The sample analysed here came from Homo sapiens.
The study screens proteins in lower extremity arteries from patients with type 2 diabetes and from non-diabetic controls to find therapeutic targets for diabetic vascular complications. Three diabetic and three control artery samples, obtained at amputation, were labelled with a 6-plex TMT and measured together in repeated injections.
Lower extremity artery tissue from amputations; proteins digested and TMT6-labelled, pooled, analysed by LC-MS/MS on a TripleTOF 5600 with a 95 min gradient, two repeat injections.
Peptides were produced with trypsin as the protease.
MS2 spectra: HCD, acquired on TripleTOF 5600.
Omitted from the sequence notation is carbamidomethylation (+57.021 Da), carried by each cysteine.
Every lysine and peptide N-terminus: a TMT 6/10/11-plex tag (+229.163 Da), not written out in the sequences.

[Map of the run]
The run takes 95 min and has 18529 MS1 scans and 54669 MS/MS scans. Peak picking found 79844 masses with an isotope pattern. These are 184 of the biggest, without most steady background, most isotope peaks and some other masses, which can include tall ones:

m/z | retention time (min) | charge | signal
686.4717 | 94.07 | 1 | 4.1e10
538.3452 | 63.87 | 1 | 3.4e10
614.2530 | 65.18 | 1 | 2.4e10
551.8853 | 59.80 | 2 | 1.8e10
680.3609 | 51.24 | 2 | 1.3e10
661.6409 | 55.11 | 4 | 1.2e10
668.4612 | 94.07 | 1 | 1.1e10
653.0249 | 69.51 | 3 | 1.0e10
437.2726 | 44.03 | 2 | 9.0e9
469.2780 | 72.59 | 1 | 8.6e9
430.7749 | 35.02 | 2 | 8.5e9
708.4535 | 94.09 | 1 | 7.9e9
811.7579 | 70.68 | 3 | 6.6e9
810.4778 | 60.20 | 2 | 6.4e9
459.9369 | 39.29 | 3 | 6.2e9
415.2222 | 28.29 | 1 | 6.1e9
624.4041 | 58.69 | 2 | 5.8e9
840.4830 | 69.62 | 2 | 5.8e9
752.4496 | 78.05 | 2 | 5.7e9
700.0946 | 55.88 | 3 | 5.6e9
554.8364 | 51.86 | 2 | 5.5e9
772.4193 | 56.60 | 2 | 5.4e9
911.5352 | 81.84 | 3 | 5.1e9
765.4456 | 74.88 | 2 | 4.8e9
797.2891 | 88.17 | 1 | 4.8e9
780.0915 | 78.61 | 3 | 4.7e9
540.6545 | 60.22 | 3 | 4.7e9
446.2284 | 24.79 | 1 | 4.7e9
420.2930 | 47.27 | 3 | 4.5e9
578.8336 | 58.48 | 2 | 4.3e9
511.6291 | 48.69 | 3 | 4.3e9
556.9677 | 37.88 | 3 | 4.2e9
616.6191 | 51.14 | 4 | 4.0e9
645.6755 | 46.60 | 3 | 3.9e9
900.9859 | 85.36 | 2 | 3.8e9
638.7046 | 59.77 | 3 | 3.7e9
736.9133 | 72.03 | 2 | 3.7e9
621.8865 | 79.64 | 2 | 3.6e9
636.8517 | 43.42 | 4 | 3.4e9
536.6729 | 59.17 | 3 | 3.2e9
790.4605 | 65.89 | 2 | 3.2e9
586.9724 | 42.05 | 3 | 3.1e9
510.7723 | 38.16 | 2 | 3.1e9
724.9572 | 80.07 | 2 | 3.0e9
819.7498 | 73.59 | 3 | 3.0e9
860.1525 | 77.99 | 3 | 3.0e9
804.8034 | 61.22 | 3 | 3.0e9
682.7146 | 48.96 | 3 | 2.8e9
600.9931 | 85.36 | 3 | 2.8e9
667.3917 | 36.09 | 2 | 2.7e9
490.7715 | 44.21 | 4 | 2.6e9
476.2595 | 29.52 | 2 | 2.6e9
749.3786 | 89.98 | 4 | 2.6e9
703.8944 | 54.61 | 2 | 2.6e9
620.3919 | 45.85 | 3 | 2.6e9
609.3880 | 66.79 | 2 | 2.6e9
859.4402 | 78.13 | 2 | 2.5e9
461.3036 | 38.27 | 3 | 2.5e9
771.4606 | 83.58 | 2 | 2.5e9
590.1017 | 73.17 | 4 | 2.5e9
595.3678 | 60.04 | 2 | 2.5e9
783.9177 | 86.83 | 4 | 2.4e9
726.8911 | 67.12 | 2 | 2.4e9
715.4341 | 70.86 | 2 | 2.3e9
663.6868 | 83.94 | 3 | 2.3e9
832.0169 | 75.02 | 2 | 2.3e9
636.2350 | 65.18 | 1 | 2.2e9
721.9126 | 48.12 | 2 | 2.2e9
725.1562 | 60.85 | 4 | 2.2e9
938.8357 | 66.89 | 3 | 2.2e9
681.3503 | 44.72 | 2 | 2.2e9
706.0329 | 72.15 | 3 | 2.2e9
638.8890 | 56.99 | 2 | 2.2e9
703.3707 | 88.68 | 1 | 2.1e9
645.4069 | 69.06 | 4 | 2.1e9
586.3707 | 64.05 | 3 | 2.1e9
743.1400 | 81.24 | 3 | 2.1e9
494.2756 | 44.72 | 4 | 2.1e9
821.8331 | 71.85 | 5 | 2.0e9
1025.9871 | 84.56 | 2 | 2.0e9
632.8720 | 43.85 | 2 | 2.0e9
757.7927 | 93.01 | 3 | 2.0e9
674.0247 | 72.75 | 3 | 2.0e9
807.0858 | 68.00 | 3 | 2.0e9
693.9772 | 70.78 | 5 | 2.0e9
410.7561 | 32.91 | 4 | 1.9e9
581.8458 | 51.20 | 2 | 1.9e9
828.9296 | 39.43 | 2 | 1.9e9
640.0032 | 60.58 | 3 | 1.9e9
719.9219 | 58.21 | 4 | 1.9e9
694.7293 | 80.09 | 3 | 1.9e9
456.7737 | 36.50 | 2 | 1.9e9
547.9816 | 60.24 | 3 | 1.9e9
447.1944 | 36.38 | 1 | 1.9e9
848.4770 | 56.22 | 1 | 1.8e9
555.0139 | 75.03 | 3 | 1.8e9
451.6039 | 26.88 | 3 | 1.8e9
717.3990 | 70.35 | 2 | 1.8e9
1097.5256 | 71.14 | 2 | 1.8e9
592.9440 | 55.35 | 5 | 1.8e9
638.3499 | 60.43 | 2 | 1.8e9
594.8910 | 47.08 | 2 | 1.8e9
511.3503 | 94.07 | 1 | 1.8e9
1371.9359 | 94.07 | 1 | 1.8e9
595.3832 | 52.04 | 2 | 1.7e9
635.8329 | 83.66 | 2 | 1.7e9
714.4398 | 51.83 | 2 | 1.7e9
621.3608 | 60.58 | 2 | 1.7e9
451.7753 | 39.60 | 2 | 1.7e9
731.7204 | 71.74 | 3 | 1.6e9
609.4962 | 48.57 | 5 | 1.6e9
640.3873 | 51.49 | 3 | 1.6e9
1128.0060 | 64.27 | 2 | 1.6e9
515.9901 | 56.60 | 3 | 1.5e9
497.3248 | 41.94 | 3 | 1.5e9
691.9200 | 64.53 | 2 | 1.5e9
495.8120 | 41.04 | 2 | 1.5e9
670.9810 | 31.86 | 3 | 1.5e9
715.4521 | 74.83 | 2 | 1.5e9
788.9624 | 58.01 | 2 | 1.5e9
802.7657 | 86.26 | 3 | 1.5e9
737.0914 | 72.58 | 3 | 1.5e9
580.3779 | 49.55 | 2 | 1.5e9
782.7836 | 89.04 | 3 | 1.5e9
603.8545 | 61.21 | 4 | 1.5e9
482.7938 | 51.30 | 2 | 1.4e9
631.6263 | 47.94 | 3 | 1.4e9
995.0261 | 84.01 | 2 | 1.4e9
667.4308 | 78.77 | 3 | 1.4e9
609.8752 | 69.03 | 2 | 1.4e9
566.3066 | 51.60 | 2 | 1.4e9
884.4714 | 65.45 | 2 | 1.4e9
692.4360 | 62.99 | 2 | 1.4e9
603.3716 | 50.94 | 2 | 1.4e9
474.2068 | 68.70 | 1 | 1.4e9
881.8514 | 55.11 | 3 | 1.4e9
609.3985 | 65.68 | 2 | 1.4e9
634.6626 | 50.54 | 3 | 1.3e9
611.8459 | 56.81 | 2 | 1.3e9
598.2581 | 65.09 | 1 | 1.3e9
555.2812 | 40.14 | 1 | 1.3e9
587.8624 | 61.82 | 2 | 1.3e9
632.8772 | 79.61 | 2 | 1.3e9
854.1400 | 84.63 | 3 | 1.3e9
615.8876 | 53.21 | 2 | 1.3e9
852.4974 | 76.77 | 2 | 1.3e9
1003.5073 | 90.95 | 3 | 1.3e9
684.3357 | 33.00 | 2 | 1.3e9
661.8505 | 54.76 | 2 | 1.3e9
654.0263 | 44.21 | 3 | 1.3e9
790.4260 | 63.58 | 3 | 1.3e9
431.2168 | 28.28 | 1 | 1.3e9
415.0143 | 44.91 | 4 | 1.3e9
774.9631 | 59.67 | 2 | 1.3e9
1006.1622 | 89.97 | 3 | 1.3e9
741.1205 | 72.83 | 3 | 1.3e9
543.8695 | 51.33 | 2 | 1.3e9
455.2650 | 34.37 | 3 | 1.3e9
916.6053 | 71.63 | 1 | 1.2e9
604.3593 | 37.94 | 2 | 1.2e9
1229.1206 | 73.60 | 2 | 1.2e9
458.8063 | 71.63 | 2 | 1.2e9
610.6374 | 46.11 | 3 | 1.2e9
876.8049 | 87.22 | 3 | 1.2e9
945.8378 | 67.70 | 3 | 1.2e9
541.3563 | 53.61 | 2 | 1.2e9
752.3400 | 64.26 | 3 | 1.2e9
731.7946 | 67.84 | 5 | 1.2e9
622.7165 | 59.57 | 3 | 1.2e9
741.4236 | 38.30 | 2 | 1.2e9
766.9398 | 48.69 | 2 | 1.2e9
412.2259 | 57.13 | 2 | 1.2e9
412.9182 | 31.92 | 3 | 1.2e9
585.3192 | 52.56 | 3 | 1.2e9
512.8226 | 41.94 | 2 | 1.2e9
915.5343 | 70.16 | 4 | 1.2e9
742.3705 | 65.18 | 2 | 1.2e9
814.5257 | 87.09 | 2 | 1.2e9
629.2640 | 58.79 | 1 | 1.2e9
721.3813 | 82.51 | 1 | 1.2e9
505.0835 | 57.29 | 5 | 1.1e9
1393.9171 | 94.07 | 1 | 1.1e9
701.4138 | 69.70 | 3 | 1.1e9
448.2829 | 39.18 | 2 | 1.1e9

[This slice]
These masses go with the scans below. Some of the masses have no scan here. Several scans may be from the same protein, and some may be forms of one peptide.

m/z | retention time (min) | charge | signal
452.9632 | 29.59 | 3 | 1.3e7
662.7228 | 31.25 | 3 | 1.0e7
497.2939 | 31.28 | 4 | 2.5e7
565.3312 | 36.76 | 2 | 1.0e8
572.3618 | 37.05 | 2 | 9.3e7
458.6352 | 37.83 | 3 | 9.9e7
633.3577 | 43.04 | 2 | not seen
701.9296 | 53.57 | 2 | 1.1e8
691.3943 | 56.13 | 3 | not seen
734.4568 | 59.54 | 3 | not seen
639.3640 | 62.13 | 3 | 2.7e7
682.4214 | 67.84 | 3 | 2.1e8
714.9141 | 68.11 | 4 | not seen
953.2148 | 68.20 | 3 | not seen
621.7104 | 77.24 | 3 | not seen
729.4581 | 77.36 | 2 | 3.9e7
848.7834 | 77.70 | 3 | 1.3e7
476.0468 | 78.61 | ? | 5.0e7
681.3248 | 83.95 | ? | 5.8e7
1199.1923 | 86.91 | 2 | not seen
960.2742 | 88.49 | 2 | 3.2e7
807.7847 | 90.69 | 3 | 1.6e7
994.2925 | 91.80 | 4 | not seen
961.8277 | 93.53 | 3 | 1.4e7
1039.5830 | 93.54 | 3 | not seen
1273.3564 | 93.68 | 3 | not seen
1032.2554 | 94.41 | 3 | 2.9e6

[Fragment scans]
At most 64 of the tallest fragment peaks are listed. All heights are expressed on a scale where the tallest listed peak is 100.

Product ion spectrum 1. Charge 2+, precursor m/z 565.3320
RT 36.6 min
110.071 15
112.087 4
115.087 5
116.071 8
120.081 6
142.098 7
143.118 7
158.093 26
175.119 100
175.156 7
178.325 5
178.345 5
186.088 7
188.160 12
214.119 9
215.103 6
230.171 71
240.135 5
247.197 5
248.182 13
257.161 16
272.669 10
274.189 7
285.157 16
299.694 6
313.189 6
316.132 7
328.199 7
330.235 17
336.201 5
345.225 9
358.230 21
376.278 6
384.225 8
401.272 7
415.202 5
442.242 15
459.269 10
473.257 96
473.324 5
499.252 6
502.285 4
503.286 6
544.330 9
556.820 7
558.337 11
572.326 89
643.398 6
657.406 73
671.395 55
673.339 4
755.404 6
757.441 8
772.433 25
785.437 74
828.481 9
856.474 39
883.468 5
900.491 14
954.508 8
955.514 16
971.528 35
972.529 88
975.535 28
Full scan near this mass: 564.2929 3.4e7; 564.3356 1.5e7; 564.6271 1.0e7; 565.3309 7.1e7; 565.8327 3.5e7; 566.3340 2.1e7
Rank 1: QDVVNAVR
Confidence: confident, 99%
Close rivals: -
From: Collagen alpha-3(VI) chain (COL6A3, P12111)
Ion assignments: 112.087 = R-NH3 immonium | 158.093 = y1-NH3 | 175.119 = y1 | 186.088 = int NA | 214.119 = int VN | 215.103 = int DV | 230.171 = intact tag | 257.161 = y2-NH3 | 274.189 = y2 | 285.157 = int VNA | 313.189 = int VVN | 328.199 = y3-NH3 | 330.235 = a1 | 345.225 = y3 | 358.230 = b1 | 384.225 = int VVNA | 442.242 = y4-NH3 | 459.269 = y4 | 473.257 = b2 | 544.330 = a3 | 556.820 = precursor-NH3²⁺ | 558.337 = y5 | 572.326 = b3 | 643.398 = a4 | 657.406 = y6 | 671.395 = b4 | 755.404 = y7-NH3 | 757.441 = a5 | 772.433 = y7 | 785.437 = b5 | 828.481 = a6 | 856.474 = b6

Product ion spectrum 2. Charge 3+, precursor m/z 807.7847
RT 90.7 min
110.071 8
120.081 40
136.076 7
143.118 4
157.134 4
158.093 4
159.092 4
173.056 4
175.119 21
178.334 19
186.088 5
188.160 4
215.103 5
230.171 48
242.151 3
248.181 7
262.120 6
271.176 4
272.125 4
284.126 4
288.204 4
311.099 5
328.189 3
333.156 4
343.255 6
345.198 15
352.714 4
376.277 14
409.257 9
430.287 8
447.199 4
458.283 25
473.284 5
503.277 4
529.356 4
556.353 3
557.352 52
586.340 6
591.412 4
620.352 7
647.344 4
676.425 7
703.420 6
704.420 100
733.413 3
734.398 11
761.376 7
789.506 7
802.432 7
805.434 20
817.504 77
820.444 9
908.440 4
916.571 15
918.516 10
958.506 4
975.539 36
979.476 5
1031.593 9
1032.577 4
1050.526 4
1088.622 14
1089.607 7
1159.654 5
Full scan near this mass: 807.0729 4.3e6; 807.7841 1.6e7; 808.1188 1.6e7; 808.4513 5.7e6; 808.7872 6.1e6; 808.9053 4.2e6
Rank 1: DIVFLVDGSSALGLANFNAIR
Confidence: confident, 99%
Close rivals: -
From: Collagen alpha-3(VI) chain (COL6A3, P12111)
Ion assignments: 120.081 = F immonium | 158.093 = y1-NH3 | 173.056 = int DG | 175.119 = y1 | 186.088 = int AN | 215.103 = int VD | 230.171 = intact tag | 242.151 = int ALG | 262.120 = int NF | 271.176 = y2-NH3 | 272.125 = int VDG | 288.204 = y2 | 328.189 = int LVD | 333.156 = int ANF | 345.198 = b1 | 430.287 = a2 | 447.199 = int ANFN | 458.283 = b2 | 473.284 = y4 | 529.356 = a3 | 557.352 = b3 | 620.352 = y5 | 676.425 = a4 | 704.420 = b4 | 734.398 = y6 | 789.506 = a5 | 805.434 = y7 | 817.504 = b5 | 916.571 = b6 | 918.516 = y8 | 958.506 = y9-NH3 | 975.539 = y9 | 1031.593 = b7 | 1088.622 = b8 | 1159.654 = y11

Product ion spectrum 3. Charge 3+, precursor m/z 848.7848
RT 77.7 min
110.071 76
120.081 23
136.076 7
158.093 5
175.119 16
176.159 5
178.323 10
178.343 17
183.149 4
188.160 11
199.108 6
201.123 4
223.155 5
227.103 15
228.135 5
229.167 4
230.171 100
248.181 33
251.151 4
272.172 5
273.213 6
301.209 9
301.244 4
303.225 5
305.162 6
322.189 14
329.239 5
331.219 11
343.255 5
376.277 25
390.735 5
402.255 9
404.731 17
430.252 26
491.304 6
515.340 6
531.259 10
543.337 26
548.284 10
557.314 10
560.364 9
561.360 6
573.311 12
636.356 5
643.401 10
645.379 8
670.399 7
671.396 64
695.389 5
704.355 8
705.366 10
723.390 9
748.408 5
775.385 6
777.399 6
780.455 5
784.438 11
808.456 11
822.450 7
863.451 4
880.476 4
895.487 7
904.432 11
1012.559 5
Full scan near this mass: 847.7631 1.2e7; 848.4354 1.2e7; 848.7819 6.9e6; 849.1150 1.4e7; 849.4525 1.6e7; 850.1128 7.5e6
Rank 1: AELQHIATDDNLVFTVPEFR
Confidence: probable, 90%
Close rivals: -
From: Collagen alpha-3(VI) chain (COL6A3, P12111)
Ion assignments: 110.071 = H immonium | 120.081 = F immonium | 158.093 = y1-NH3 | 175.119 = y1 | 199.108 = int PE-CO | 201.123 = int TV | 223.155 = int HI-CO | 227.103 = int PE | 228.135 = int NL | 230.171 = intact tag | 251.151 = int HI | 273.213 = a1 | 301.209 = b1 | 305.162 = y2-NH3 | 322.189 = y2 | 402.255 = a2 | 404.731 = b5²⁺ | 430.252 = b2 | 515.340 = a3 | 531.259 = y4-NH3 | 543.337 = b3 | 548.284 = y4 | 643.401 = a4 | 671.396 = b4 | 748.408 = y6 | 780.455 = a5 | 808.456 = b5
Likely also present: VEDMAELTCLNEASVLHNLR (3+, m/z 848.43): 573.311 = b3 | 704.355 = b4 | 775.385 = b5 | 904.432 = b6

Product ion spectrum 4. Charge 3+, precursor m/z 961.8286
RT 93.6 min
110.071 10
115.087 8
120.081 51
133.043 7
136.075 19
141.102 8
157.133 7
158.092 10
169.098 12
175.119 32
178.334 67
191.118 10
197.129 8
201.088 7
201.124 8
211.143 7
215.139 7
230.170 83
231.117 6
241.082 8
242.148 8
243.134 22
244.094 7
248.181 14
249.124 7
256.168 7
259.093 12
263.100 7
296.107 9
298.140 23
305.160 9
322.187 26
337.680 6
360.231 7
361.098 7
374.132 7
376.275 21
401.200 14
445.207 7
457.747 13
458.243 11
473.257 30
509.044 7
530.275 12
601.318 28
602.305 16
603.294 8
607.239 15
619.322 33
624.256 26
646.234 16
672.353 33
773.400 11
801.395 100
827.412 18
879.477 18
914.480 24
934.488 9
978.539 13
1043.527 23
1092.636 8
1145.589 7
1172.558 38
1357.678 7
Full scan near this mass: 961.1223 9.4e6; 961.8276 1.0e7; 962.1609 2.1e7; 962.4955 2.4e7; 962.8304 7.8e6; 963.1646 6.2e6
Rank 1: GADQAELEEIAFDSSLVFIPAEFR
Confidence: confident, 99%
Close rivals: -
From: Collagen alpha-3(VI) chain (COL6A3, P12111)
Ion assignments: 120.081 = F immonium | 141.102 = int PA-CO | 158.092 = y1-NH3 | 169.098 = int PA | 175.119 = y1 | 201.088 = int AE | 201.124 = int SL | 211.143 = int IP | 215.139 = int EL-CO | 230.170 = intact tag | 241.082 = int EE-H2O | 243.134 = int EL | 244.094 = int DQ | 259.093 = int EE | 298.140 = int PAE | 305.160 = y2-NH3 | 322.187 = y2 | 360.231 = int LVF | 445.207 = int PAEF | 473.257 = b3 | 601.318 = b4 | 619.322 = y5 | 672.353 = b5 | 773.400 = a6 | 801.395 = b6 | 879.477 = y7 | 914.480 = b7 | 978.539 = y8 | 1043.527 = b8 | 1172.558 = b9

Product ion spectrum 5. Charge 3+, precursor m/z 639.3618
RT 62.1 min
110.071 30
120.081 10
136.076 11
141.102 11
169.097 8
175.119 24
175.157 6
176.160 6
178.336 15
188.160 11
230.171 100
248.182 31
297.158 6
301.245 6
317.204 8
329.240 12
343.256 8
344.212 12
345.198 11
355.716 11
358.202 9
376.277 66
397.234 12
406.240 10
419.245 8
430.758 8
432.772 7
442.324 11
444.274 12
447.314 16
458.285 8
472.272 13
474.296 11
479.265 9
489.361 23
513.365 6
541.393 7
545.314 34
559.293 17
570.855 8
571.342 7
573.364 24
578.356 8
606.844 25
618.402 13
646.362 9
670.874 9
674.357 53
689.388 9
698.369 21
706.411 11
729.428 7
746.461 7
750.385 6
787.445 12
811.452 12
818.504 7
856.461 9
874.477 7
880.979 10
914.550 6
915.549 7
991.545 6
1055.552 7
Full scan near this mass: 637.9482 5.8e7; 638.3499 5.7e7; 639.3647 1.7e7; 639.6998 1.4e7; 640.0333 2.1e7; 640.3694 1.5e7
Rank 1: SLDEISQPAQELK
Confidence: confident, 99%
Close rivals: -
From: Collagen alpha-3(VI) chain (COL6A3, P12111)
Ion assignments: 230.171 = intact tag | 297.158 = int QPA | 317.204 = b1 | 376.277 = y1 | 489.361 = y2 | 545.314 = b3 | 618.402 = y3 | 646.362 = a4 | 674.357 = b4 | 729.428 = y4-NH3 | 746.461 = y4 | 787.445 = b5 | 856.461 = b6-H2O | 874.477 = b6 | 914.550 = y6 | 915.549 = y6+i
Likely also present: DVDRIVGLDQMAK (3+, m/z 640.03): 447.314 = y2 | 559.293 = b3 | 578.356 = y3 | 706.411 = y4 | 991.545 = y7

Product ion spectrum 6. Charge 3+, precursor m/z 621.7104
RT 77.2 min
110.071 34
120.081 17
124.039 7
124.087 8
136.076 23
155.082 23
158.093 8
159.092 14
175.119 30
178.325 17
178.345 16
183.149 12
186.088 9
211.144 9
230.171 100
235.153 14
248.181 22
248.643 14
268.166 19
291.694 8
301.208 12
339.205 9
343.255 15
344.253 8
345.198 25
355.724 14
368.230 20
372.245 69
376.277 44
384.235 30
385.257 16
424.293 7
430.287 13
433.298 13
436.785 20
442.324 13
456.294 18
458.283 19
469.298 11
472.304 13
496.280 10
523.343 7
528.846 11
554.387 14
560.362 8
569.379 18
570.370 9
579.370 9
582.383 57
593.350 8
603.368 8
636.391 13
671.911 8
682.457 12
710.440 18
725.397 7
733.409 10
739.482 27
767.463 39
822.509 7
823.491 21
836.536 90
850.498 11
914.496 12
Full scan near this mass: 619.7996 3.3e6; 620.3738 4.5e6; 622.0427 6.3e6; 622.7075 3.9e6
Rank 1: AAPLQGM[Oxidation]LPGLLAPLR
Confidence: confident, 99%
Close rivals: -
From: Collagen alpha-3(VI) chain (COL6A3, P12111)
Ion assignments: 158.093 = y1-NH3 | 175.119 = y1 | 230.171 = intact tag | 268.166 = int LPG | 301.208 = b1 | 339.205 = int PLQ | 344.253 = a2 | 368.230 = y3-NH3 | 372.245 = b2 | 385.257 = y3 | 456.294 = y4 | 469.298 = b3 | 554.387 = a4 | 569.379 = y5 | 582.383 = b4 | 682.457 = y6 | 710.440 = b5 | 739.482 = y7 | 767.463 = b6 | 836.536 = y8 | 850.498 = b7-CH4SO | 914.496 = b7

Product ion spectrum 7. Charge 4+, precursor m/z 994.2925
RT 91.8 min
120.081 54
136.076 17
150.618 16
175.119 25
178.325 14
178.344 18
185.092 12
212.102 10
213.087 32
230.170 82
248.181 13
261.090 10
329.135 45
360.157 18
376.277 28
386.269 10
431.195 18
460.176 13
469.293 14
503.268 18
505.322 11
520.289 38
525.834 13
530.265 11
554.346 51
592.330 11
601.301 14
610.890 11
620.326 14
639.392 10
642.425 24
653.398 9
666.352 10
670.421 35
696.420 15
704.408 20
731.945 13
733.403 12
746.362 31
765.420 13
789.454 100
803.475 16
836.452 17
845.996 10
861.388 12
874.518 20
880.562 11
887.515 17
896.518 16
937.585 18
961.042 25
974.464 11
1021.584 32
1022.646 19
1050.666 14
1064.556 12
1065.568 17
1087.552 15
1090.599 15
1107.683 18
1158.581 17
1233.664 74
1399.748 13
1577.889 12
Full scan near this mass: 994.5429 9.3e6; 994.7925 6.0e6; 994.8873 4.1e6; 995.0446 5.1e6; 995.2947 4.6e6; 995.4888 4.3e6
Rank 1: RGGAVPIGIGIGNADITEMQTISFIPDFAVAIPTFR
Confidence: confident, 99%
Close rivals: -
From: Collagen alpha-3(VI) chain (COL6A3, P12111)
Ion assignments: 120.081 = F immonium | 175.119 = y1 | 185.092 = int PD-CO | 213.087 = int PD | 230.170 = intact tag | 261.090 = int EM | 360.157 = int PDF | 386.269 = b1 | 431.195 = int PDFA | 469.293 = b8²⁺ | 503.268 = y4-NH3 | 520.289 = y4 | 525.834 = b9²⁺ | 530.265 = int PDFAV | 554.346 = b10²⁺ | 601.301 = int PDFAVA | 610.890 = b11²⁺ | 639.392 = b12²⁺ | 642.425 = a5 | 653.398 = b5-NH3 | 670.421 = b5 | 696.420 = b13²⁺ | 704.408 = y6 | 731.945 = b14²⁺ | 789.454 = b15²⁺ | 803.475 = y7 | 845.996 = b16²⁺ | 874.518 = y8 | 880.562 = b7 | 887.515 = b17-H2O²⁺ | 896.518 = b17²⁺ | 937.585 = b8 | 961.042 = b18²⁺ | 1021.584 = y9 | 1050.666 = b9 | 1090.599 = b20²⁺ | 1107.683 = b10 | 1233.664 = y11 | 1577.889 = b15

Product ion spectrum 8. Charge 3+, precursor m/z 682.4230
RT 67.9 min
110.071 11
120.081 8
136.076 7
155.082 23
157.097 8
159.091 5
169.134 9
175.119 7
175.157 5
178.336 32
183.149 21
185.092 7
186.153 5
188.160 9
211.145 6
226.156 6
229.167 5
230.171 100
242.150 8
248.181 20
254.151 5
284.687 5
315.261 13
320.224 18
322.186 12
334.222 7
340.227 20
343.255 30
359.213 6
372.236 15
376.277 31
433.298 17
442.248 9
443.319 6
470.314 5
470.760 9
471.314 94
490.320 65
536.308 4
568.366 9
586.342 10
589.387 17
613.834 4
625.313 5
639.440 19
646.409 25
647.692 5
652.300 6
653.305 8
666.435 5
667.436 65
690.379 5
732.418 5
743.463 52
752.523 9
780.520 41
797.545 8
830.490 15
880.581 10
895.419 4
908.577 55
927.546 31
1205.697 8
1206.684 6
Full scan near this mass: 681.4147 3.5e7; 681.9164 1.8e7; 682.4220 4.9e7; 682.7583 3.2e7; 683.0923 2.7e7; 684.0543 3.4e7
Rank 1: LQPVLQPLPSPGVGGK
Confidence: confident, 99%
Close rivals: -
From: Collagen alpha-3(VI) chain (COL6A3, P12111)
Ion assignments: 155.082 = int PG | 157.097 = int GV | 183.149 = int PL-CO | 185.092 = int PS | 211.145 = int PL | 230.171 = intact tag | 242.150 = int LQ | 254.151 = int PGV | 315.261 = a1 | 343.255 = b1 | 372.236 = y6²⁺ | 376.277 = y1 | 433.298 = y2 | 443.319 = a2 | 471.314 = b2 | 490.320 = y3 | 568.366 = b3 | 589.387 = y4 | 639.440 = a4 | 646.409 = y5 | 667.436 = b4 | 743.463 = y6 | 752.523 = a5 | 780.520 = b5 | 830.490 = y7 | 880.581 = a6 | 908.577 = b6 | 927.546 = y8

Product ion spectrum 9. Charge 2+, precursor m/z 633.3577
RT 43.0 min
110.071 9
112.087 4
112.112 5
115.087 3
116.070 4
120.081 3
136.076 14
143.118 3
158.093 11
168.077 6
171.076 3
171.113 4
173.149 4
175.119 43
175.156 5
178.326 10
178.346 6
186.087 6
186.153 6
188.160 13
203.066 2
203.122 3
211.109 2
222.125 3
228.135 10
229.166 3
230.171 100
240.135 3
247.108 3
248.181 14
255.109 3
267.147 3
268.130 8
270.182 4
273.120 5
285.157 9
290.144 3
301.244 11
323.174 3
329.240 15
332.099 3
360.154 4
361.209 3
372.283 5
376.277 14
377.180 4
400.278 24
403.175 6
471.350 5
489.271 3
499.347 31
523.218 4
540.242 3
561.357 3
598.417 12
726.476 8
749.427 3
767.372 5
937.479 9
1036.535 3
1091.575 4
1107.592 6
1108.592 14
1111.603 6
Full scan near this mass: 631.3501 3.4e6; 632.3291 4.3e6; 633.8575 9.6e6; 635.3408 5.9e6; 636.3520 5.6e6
Rank 1: VAVVQYSDR
Confidence: confident, 99%
Close rivals: -
From: Collagen alpha-3(VI) chain (COL6A3, P12111)
Ion assignments: 112.087 = R-NH3 immonium | 136.076 = Y immonium | 158.093 = y1-NH3 | 175.119 = y1 | 230.171 = intact tag | 270.182 = int AVV | 273.120 = y2-NH3 | 290.144 = y2 | 301.244 = a1 | 329.240 = b1 | 360.154 = y3-NH3 | 372.283 = a2 | 377.180 = y3 | 400.278 = b2 | 471.350 = a3 | 499.347 = b3 | 523.218 = y4-NH3 | 540.242 = y4 | 598.417 = b4 | 726.476 = b5 | 767.372 = y6 | 937.479 = y8

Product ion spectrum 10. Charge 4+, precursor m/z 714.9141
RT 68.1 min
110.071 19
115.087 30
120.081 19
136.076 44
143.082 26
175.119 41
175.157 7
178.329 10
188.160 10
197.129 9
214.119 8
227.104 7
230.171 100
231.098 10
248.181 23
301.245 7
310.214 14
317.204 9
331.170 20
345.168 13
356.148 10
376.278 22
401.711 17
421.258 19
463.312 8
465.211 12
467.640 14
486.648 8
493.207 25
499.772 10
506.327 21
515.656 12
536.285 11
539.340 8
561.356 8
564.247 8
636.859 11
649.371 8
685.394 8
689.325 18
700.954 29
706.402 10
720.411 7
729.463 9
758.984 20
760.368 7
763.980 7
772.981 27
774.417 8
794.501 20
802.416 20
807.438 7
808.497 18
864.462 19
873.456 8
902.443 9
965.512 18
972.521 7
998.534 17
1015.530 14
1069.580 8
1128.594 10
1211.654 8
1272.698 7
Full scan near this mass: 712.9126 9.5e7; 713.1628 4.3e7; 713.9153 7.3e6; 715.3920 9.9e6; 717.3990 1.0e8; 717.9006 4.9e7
Rank 1: KMKPLDGSALYTGSALDFVR
Confidence: confident, 99%
Close rivals: -
From: Collagen alpha-3(VI) chain (COL6A3, P12111)
Ion assignments: 120.081 = F immonium | 136.076 = Y immonium | 175.119 = y1 | 230.171 = intact tag | 421.258 = y3 | 467.640 = b6³⁺ | 486.648 = b7³⁺ | 515.656 = b8³⁺ | 536.285 = y4 | 539.340 = b9³⁺ | 649.371 = y5 | 700.954 = b6²⁺ | 720.411 = y6 | 729.463 = b7²⁺ | 763.980 = b8-H2O²⁺ | 772.981 = b8²⁺ | 807.438 = y7 | 808.497 = b9²⁺ | 864.462 = y8 | 965.512 = y9 | 1128.594 = y10

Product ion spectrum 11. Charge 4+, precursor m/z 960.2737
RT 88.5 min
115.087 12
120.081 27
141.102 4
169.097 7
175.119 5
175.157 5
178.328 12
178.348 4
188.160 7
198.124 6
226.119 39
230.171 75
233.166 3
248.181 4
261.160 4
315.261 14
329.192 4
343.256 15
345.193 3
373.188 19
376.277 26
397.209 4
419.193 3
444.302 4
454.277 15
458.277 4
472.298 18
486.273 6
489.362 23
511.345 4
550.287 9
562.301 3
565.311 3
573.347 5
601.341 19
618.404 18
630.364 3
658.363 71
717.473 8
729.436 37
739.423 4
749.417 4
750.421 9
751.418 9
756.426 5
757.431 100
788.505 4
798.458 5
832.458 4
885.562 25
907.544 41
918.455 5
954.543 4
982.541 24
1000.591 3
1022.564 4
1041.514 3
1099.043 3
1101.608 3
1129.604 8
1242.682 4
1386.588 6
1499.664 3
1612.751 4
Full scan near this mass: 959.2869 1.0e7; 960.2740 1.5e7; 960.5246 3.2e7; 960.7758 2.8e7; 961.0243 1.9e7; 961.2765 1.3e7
Rank 1: IEEGVPQFLVLISSGKSDDEVDDPAVELK + a sodium ion in place of a proton (+21.982 Da) (site open)
Confidence: probable, 90%
Close rivals: -
From: Collagen alpha-3(VI) chain (COL6A3, P12111)
Ion assignments: 120.081 = F immonium | 141.102 = int PA-CO | 169.097 = int PA | 198.124 = int PQ-CO | 226.119 = int PQ | 230.171 = intact tag | 233.166 = int FL-CO | 261.160 = int FL | 315.261 = a1 | 343.256 = b1 | 373.188 = int PQF | 376.277 = y1 | 397.209 = int PAVE | 444.302 = a2 | 472.298 = b2 | 486.273 = int PQFL | 489.362 = y2 | 573.347 = a3 | 601.341 = b3 | 618.404 = y3 | 630.364 = a4 | 658.363 = b4 | 717.473 = y4 | 729.436 = a5 | 739.423 = b5-H2O | 757.431 = b5 | 788.505 = y5 | 885.562 = y6 | 954.543 = a7 | 982.541 = b7 | 1022.564 = y7 | 1129.604 = b8

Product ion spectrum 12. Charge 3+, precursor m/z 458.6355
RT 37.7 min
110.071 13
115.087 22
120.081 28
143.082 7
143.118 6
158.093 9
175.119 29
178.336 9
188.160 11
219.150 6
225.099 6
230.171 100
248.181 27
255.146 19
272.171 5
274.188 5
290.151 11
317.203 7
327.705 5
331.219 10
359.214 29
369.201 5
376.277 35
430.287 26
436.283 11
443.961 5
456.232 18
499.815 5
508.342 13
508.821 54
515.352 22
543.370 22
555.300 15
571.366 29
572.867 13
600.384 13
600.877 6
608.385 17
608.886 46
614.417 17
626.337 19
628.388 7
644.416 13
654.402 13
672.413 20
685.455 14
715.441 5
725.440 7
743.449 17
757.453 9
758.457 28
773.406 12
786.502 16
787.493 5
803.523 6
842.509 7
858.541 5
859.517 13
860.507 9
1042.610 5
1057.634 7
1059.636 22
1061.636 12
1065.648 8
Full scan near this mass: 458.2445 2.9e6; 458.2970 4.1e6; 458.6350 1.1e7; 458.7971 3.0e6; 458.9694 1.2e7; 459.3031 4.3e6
Rank 1: EVITAVRK
Confidence: confident, 99%
Close rivals: -
From: Collagen alpha-3(VI) chain (COL6A3, P12111)
Ion assignments: 230.171 = intact tag | 331.219 = a1 | 359.214 = b1 | 376.277 = y1 | 430.287 = a2 | 499.815 = b7²⁺ | 508.342 = y7²⁺ | 515.352 = y2-NH3 | 543.370 = a3 | 571.366 = b3 | 614.417 = y3-NH3 | 644.416 = a4 | 654.402 = b4-H2O | 672.413 = b4 | 685.455 = y4-NH3 | 725.440 = b5-H2O | 743.449 = b5 | 786.502 = y5-NH3 | 803.523 = y5 | 842.509 = b6

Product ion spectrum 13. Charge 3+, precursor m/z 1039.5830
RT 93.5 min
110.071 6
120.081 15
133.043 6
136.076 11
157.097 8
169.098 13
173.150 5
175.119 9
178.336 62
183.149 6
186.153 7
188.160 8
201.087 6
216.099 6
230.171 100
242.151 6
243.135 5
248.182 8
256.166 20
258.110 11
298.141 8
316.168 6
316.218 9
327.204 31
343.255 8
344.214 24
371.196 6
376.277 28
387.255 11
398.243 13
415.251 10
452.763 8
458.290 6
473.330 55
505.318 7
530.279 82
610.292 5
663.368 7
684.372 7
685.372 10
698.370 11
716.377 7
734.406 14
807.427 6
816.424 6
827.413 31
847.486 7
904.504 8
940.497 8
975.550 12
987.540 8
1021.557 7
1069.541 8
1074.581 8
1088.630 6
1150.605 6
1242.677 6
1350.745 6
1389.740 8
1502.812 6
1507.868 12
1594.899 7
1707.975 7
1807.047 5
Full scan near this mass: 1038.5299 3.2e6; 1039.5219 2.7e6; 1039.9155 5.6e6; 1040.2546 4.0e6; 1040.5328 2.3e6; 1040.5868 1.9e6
Rank 1: NADPAELEQIVLSPAFILAAESLPK and a sodium ion in place of a proton (+21.982 Da), position not fixed by the fragments
Confidence: probable, 90%
Close rivals: -
From: Collagen alpha-3(VI) chain (COL6A3, P12111)
Ion assignments: 120.081 = F immonium | 230.171 = intact tag | 256.166 = int LAA | 298.141 = int PAE | 316.168 = int PAF | 316.218 = a1 | 344.214 = b1 | 371.196 = int LEQ | 376.277 = y1 | 387.255 = a2 | 415.251 = b2 | 473.330 = y2 | 530.279 = b3 | 698.370 = b5 | 827.413 = b6 | 940.497 = b7 | 1069.541 = b8 | 1507.868 = y12 | 1594.899 = y13 | 1807.047 = y15

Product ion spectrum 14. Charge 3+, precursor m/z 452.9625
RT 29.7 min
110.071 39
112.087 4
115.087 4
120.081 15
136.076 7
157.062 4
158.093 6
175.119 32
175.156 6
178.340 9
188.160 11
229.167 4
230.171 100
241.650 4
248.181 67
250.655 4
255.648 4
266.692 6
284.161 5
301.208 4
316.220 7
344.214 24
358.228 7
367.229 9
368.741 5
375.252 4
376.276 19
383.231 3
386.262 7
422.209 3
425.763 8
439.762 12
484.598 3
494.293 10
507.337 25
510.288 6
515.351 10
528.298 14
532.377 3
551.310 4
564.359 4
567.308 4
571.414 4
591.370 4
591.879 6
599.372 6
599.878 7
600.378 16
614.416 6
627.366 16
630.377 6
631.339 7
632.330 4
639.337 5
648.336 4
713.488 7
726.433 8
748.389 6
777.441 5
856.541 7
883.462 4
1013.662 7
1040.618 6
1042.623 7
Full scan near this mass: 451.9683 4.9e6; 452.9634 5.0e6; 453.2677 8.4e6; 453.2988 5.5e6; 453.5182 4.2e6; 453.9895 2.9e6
Rank 1: NPSVVVKR
Confidence: confident, 99%
Close rivals: -
From: Collagen alpha-3(VI) chain (COL6A3, P12111)
Ion assignments: 112.087 = R-NH3 immonium | 158.093 = y1-NH3 | 175.119 = y1 | 230.171 = intact tag | 266.692 = y2²⁺ | 284.161 = int PSV | 316.220 = a1 | 344.214 = b1 | 383.231 = int PSVV | 507.337 = y7²⁺ | 510.288 = b3-H2O | 515.351 = y2-NH3 | 528.298 = b3 | 532.377 = y2 | 591.879 = b7²⁺ | 599.372 = a4 | 614.416 = y3-NH3 | 627.366 = b4 | 713.488 = y4-NH3 | 726.433 = b5 | 1013.662 = y7

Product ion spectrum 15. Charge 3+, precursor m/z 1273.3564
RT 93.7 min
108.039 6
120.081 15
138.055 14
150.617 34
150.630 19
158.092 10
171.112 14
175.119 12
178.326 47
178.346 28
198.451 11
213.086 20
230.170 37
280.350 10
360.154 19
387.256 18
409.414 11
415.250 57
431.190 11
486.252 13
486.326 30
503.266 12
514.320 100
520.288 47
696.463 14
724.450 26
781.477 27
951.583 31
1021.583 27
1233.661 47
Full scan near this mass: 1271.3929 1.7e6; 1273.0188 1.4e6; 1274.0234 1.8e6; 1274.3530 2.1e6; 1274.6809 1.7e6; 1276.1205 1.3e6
Against scan 7, this peptide measures about 156.09 Da lighter. Recurring here: that scan's y1, y4, y9 and y11. Moved by the same mass: that scan's b5 to 514.320 (b4 here), b8 to 781.477 (b7 here), b10 to 951.583 (b9 here).
Rank 1: GGAVPIGIGIGNADITEMQTISFIPDFAVAIPTFR
Confidence: probable, 90%
Close rivals: -
From: Collagen alpha-3(VI) chain (COL6A3, P12111)
Ion assignments: 120.081 = F immonium | 158.092 = y1-NH3 | 171.112 = int AV | 175.119 = y1 | 213.086 = int PD | 230.170 = intact tag | 360.154 = int PDF | 387.256 = a3 | 415.250 = b3 | 431.190 = int PDFA | 486.326 = a4 | 503.266 = y4-NH3 | 514.320 = b4 | 520.288 = y4 | 696.463 = a6 | 724.450 = b6 | 781.477 = b7 | 951.583 = b9 | 1021.583 = y9 | 1233.661 = y11

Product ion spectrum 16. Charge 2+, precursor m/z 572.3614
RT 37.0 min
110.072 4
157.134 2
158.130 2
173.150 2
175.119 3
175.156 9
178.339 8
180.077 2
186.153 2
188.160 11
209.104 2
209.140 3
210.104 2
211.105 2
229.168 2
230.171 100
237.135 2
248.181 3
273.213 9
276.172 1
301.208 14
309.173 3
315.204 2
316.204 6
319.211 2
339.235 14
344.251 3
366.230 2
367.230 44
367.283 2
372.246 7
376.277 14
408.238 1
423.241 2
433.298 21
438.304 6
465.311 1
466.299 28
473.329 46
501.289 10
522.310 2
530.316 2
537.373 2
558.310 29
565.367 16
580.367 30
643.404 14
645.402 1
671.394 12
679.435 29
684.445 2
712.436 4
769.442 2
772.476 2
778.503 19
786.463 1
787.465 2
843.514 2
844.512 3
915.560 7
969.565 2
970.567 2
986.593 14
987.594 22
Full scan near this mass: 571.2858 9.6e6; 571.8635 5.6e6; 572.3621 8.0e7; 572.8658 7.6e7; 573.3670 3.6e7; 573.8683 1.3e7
Rank 1: AAEGIPK
Confidence: confident, 99%
Close rivals: -
From: Collagen alpha-3(VI) chain (COL6A3, P12111)
Ion assignments: 230.171 = intact tag | 273.213 = a1 | 301.208 = b1 | 344.251 = a2 | 372.246 = b2 | 376.277 = y1 | 473.329 = y2 | 501.289 = b3 | 530.316 = a4 | 558.310 = b4 | 643.404 = a5 | 671.394 = b5 | 772.476 = y5 | 843.514 = y6

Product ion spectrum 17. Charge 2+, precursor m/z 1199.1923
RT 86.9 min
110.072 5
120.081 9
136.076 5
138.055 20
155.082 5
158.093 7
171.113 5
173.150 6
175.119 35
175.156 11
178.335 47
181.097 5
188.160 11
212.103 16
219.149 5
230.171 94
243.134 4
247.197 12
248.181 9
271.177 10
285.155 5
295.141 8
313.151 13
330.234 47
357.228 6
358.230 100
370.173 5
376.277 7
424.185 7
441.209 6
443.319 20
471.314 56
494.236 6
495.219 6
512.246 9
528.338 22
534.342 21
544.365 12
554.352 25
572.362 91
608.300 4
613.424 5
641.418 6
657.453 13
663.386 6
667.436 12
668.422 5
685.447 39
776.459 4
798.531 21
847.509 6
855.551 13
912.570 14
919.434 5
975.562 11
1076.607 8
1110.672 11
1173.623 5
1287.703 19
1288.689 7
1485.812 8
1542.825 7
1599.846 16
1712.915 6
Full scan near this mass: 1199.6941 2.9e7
Rank 1: QLTLLGGPTPNTGAALEFVLR
Confidence: confident, 99%
Close rivals: -
From: Collagen alpha-3(VI) chain (COL6A3, P12111)
Ion assignments: 120.081 = F immonium | 155.082 = int GP | 158.093 = y1-NH3 | 171.113 = int LG | 175.119 = y1 | 212.103 = int PN | 230.171 = intact tag | 243.134 = int LE | 271.177 = y2-NH3 | 295.141 = int TPN-H2O | 313.151 = int TPN | 330.234 = a1 | 358.230 = b1 | 370.173 = int PNTG | 441.209 = int PNTGA | 443.319 = a2 | 471.314 = b2 | 512.246 = int PNTGAA | 534.342 = y4 | 544.365 = a3 | 554.352 = b3-H2O | 572.362 = b3 | 657.453 = a4 | 663.386 = y5 | 667.436 = b4-H2O | 668.422 = b4-NH3 | 685.447 = b4 | 776.459 = y6 | 798.531 = b5 | 847.509 = y7 | 855.551 = b6 | 912.570 = b7 | 975.562 = y9 | 1076.607 = y10 | 1110.672 = b9 | 1173.623 = y11-NH3 | 1287.703 = y12 | 1485.812 = y14 | 1542.825 = y15 | 1599.846 = y16 | 1712.915 = y17

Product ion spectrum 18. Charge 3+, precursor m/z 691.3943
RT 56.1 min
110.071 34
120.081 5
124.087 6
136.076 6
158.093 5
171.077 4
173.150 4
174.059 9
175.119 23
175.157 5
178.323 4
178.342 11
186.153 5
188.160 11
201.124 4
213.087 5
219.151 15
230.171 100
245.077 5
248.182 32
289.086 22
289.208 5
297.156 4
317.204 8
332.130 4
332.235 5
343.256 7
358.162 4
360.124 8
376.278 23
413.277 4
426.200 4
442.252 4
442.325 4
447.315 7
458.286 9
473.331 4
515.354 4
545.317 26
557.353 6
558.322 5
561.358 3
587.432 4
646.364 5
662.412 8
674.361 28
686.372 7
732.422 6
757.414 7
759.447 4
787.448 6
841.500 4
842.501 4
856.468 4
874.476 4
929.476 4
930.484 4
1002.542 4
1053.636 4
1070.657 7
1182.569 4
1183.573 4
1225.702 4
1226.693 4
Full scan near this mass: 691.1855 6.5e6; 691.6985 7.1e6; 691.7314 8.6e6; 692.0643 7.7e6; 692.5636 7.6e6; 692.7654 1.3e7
Against scan 5, the neutral mass is about 156.10 Da heavier. The peaks in common include that scan's b1, b3, b4, b5 and b6. Shifted by that mass: scan 5's y6 to 1070.657 (y7 here).
Rank 1: SLDEISQPAQELKR
Confidence: probable, 90%
Close rivals: -
From: Collagen alpha-3(VI) chain (COL6A3, P12111)
Ion assignments: 158.093 = y1-NH3 | 175.119 = y1 | 230.171 = intact tag | 289.208 = a1 | 297.156 = int QPA | 317.204 = b1 | 358.162 = int LDE | 426.200 = int PAQE | 515.354 = y2-NH3 | 545.317 = b3 | 646.364 = a4 | 674.361 = b4 | 759.447 = a5 | 787.448 = b5 | 856.468 = b6-H2O | 874.476 = b6 | 1002.542 = b7 | 1053.636 = y7-NH3 | 1070.657 = y7

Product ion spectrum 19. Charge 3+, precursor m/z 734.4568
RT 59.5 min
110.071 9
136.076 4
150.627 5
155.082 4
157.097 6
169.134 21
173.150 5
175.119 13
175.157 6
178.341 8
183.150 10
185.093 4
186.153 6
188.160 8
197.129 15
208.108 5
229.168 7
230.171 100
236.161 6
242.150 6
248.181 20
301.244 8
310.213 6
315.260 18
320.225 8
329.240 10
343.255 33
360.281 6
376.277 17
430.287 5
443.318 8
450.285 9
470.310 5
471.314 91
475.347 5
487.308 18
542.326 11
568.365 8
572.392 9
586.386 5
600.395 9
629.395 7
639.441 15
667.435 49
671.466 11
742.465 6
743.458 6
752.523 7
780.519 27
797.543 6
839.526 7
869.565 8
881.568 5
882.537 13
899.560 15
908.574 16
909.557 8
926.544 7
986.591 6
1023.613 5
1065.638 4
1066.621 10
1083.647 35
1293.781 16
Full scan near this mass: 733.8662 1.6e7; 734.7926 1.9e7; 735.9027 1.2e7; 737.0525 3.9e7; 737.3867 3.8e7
Against scan 8, the neutral mass is about 156.10 Da heavier. The peaks in common include that scan's b1, b2, b3, b4, b5 and b6. Shifted by that mass, divided by the ion's charge: scan 8's y6 to 899.560 (y7 here), y6²⁺ to 450.285 (y7²⁺ here), y7 to 986.591 (y8 here), y8 to 1083.647 (y9 here).
Rank 1: LQPVLQPLPSPGVGGKR
Confidence: confident, 99%
Close rivals: -
From: Collagen alpha-3(VI) chain (COL6A3, P12111)
Ion assignments: 155.082 = int PG | 157.097 = int GV | 169.134 = int PV-CO | 175.119 = y1 | 185.093 = int PS | 197.129 = int PV | 230.171 = intact tag | 242.150 = int LQ | 310.213 = int PVL | 315.260 = a1 | 343.255 = b1 | 443.318 = a2 | 450.285 = y7²⁺ | 471.314 = b2 | 542.326 = y9²⁺ | 568.365 = b3 | 629.395 = y4-NH3 | 639.441 = a4 | 667.435 = b4 | 752.523 = a5 | 780.519 = b5 | 882.537 = y7-NH3 | 899.560 = y7 | 908.574 = b6 | 986.591 = y8 | 1065.638 = y9-H2O | 1066.621 = y9-NH3 | 1083.647 = y9 | 1293.781 = y11

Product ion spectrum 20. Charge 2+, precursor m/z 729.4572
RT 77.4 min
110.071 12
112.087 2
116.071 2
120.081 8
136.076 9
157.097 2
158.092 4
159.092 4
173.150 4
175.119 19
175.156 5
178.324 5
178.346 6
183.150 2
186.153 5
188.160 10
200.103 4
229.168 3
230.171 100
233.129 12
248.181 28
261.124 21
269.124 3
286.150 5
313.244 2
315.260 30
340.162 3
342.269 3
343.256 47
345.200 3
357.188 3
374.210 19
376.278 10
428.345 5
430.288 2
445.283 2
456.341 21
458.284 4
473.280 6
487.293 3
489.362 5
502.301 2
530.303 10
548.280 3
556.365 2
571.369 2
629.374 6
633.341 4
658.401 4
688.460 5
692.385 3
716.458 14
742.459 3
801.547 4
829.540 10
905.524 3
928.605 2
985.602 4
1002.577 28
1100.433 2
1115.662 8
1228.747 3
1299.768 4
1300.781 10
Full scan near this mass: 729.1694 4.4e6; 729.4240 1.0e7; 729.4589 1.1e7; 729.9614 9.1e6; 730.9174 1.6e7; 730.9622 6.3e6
Rank 1: LLPYIVGVAQR
Confidence: confident, 99%
Close rivals: -
From: Collagen alpha-3(VI) chain (COL6A3, P12111)
Ion assignments: 112.087 = R-NH3 immonium | 136.076 = Y immonium | 157.097 = int VG | 158.092 = y1-NH3 | 175.119 = y1 | 200.103 = int AQ | 230.171 = intact tag | 233.129 = int PY-CO | 261.124 = int PY | 286.150 = y2-NH3 | 315.260 = a1 | 343.256 = b1 | 357.188 = y3-NH3 | 374.210 = int LPY | 428.345 = a2 | 456.341 = b2 | 473.280 = y4 | 487.293 = int LPYI | 530.303 = y5 | 629.374 = y6 | 688.460 = a4 | 716.458 = b4 | 742.459 = y7 | 801.547 = a5 | 829.540 = b5 | 905.524 = y8 | 928.605 = b6 | 1002.577 = y9 | 1115.662 = y10

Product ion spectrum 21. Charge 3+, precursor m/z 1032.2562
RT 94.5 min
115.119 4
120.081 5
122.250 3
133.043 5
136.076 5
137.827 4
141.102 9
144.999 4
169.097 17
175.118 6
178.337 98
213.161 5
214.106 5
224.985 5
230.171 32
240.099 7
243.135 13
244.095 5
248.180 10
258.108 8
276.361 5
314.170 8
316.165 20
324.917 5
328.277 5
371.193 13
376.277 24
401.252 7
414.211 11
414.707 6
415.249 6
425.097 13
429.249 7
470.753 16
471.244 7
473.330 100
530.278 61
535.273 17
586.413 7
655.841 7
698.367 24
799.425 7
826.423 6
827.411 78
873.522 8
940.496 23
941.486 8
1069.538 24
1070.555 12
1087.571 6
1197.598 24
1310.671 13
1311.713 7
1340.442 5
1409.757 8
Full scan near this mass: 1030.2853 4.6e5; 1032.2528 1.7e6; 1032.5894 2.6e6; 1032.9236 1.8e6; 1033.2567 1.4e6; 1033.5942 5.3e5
Against scan 13, this peptide measures about 21.98 Da lighter. The peaks in common include scan 13's b2, b3, b5, b6, b7, b8, y1 and y2.
Rank 1: NADPAELEQIVLSPAFILAAESLPK
Confidence: confident, 99%
Close rivals: -
From: Collagen alpha-3(VI) chain (COL6A3, P12111)
Ion assignments: 120.081 = F immonium | 141.102 = int PA-CO | 169.097 = int PA | 213.161 = int IV | 230.171 = intact tag | 240.099 = int EQ-H2O | 243.135 = int EL | 258.108 = int EQ | 314.170 = int AEL | 316.165 = int PAF | 371.193 = int LEQ | 376.277 = y1 | 415.249 = b2 | 429.249 = int PAFI | 473.330 = y2 | 530.278 = b3 | 586.413 = y3 | 698.367 = b5 | 827.411 = b6 | 873.522 = y6 | 940.496 = b7 | 1069.538 = b8 | 1197.598 = b9 | 1310.671 = b10 | 1409.757 = b11

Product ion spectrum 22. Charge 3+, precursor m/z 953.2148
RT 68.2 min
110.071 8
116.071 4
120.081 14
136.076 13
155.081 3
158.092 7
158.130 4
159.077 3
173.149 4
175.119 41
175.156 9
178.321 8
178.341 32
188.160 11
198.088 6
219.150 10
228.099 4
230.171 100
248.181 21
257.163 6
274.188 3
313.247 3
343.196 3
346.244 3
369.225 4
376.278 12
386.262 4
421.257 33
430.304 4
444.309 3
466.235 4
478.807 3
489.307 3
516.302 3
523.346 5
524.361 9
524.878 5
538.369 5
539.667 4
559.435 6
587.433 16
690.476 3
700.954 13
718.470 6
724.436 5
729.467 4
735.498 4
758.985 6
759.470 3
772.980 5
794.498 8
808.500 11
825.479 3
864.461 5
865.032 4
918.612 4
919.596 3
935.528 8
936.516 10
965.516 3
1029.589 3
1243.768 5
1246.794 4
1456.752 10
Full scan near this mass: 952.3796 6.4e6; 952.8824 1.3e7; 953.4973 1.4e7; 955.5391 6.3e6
Rank 1: KMKPLDGSALYTGSALDFVR selected as M+1
Confidence: confident, 99%
Close rivals: -
From: Collagen alpha-3(VI) chain (COL6A3, P12111)
Ion assignments: 120.081 = F immonium | 136.076 = Y immonium | 158.092 = y1-NH3 | 175.119 = y1 | 230.171 = intact tag | 257.163 = y2-NH3 | 274.188 = y2 | 421.257 = y3 | 538.369 = b3²⁺ | 559.435 = a1 | 587.433 = b1 | 690.476 = a2 | 700.954 = b6²⁺ | 718.470 = b2 | 729.467 = b7²⁺ | 772.980 = b8²⁺ | 808.500 = b9²⁺ | 864.461 = y8 | 865.032 = b10²⁺ | 965.516 = y9 | 1456.752 = y14

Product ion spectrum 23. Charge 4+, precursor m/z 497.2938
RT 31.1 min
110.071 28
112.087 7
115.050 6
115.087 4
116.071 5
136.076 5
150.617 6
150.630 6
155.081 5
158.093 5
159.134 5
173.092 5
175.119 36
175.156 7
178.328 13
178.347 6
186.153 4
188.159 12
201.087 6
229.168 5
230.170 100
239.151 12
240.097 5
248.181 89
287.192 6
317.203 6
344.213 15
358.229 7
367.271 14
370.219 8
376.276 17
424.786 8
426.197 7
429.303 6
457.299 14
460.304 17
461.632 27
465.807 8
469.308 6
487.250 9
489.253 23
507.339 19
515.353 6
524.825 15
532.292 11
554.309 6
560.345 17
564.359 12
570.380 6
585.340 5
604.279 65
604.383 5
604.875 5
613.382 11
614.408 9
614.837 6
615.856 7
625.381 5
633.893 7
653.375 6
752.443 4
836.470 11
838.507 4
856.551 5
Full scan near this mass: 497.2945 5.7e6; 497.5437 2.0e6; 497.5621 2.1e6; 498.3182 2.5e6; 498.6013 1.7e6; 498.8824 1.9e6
Rank 1: SGDDVRNPSVVVKR
Confidence: probable, 90%
Close rivals: -
From: Collagen alpha-3(VI) chain (COL6A3, P12111)
Ion assignments: 112.087 = R-NH3 immonium | 158.093 = y1-NH3 | 175.119 = y1 | 230.170 = intact tag | 317.203 = b1 | 370.219 = int VRN | 461.632 = y10³⁺ | 487.250 = b7²⁺ | 489.253 = b3 | 507.339 = y7²⁺ | 515.353 = y2-NH3 | 564.359 = y8²⁺ | 604.279 = b4 | 633.893 = y9-NH3²⁺

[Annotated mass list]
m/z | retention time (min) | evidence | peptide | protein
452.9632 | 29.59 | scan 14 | NPSVVVKR | COL6A3
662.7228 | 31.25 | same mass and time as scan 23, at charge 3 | SGDDVRNPSVVVKR | COL6A3
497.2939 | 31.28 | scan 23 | SGDDVRNPSVVVKR | COL6A3
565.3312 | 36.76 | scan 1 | QDVVNAVR | COL6A3
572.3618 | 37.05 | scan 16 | AAEGIPK | COL6A3
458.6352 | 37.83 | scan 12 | EVITAVRK | COL6A3
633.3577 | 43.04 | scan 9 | VAVVQYSDR | COL6A3
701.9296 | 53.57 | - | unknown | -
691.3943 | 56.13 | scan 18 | SLDEISQPAQELKR | COL6A3
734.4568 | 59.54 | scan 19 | LQPVLQPLPSPGVGGKR | COL6A3
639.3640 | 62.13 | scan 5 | SLDEISQPAQELK | COL6A3
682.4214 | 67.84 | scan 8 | LQPVLQPLPSPGVGGK | COL6A3
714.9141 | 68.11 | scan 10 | KMKPLDGSALYTGSALDFVR | COL6A3
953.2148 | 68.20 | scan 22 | KMKPLDGSALYTGSALDFVR selected as M+1 | COL6A3
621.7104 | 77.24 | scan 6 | AAPLQGM[Oxidation]LPGLLAPLR | COL6A3
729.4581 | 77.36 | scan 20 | LLPYIVGVAQR | COL6A3
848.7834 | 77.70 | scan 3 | AELQHIATDDNLVFTVPEFR | COL6A3
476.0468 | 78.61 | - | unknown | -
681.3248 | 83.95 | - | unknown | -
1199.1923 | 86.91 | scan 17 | QLTLLGGPTPNTGAALEFVLR | COL6A3
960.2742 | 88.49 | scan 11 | IEEGVPQFLVLISSGKSDDEVDDPAVELK with a sodium ion in place of a proton (+21.982 Da); the site is not settled | COL6A3
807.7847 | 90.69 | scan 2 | DIVFLVDGSSALGLANFNAIR | COL6A3
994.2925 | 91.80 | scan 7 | RGGAVPIGIGIGNADITEMQTISFIPDFAVAIPTFR | COL6A3
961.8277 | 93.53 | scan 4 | GADQAELEEIAFDSSLVFIPAEFR | COL6A3
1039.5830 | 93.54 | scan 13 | NADPAELEQIVLSPAFILAAESLPK with a sodium ion in place of a proton (+21.982 Da); the site is not settled | COL6A3
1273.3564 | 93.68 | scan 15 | GGAVPIGIGIGNADITEMQTISFIPDFAVAIPTFR | COL6A3
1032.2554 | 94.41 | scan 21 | NADPAELEQIVLSPAFILAAESLPK | COL6A3

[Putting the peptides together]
- Scans 1, 2, 3, 4, 5, 6, 7, 8, 9, 10, 11, 12, 13, 14, 15, 16, 17, 18, 19, 20, 21, 22 and 23: 21 peptides of Collagen alpha-3(VI) chain (COL6A3, P12111). These scans cover residues 387-406, 415-425, 445-465, 507-533, 545-551, 561-574, 586-625, 977-1001, 1067-1075, 1089-1117, 1144-1192, 1216-1232 and 1332-1360 of its 3177 residues.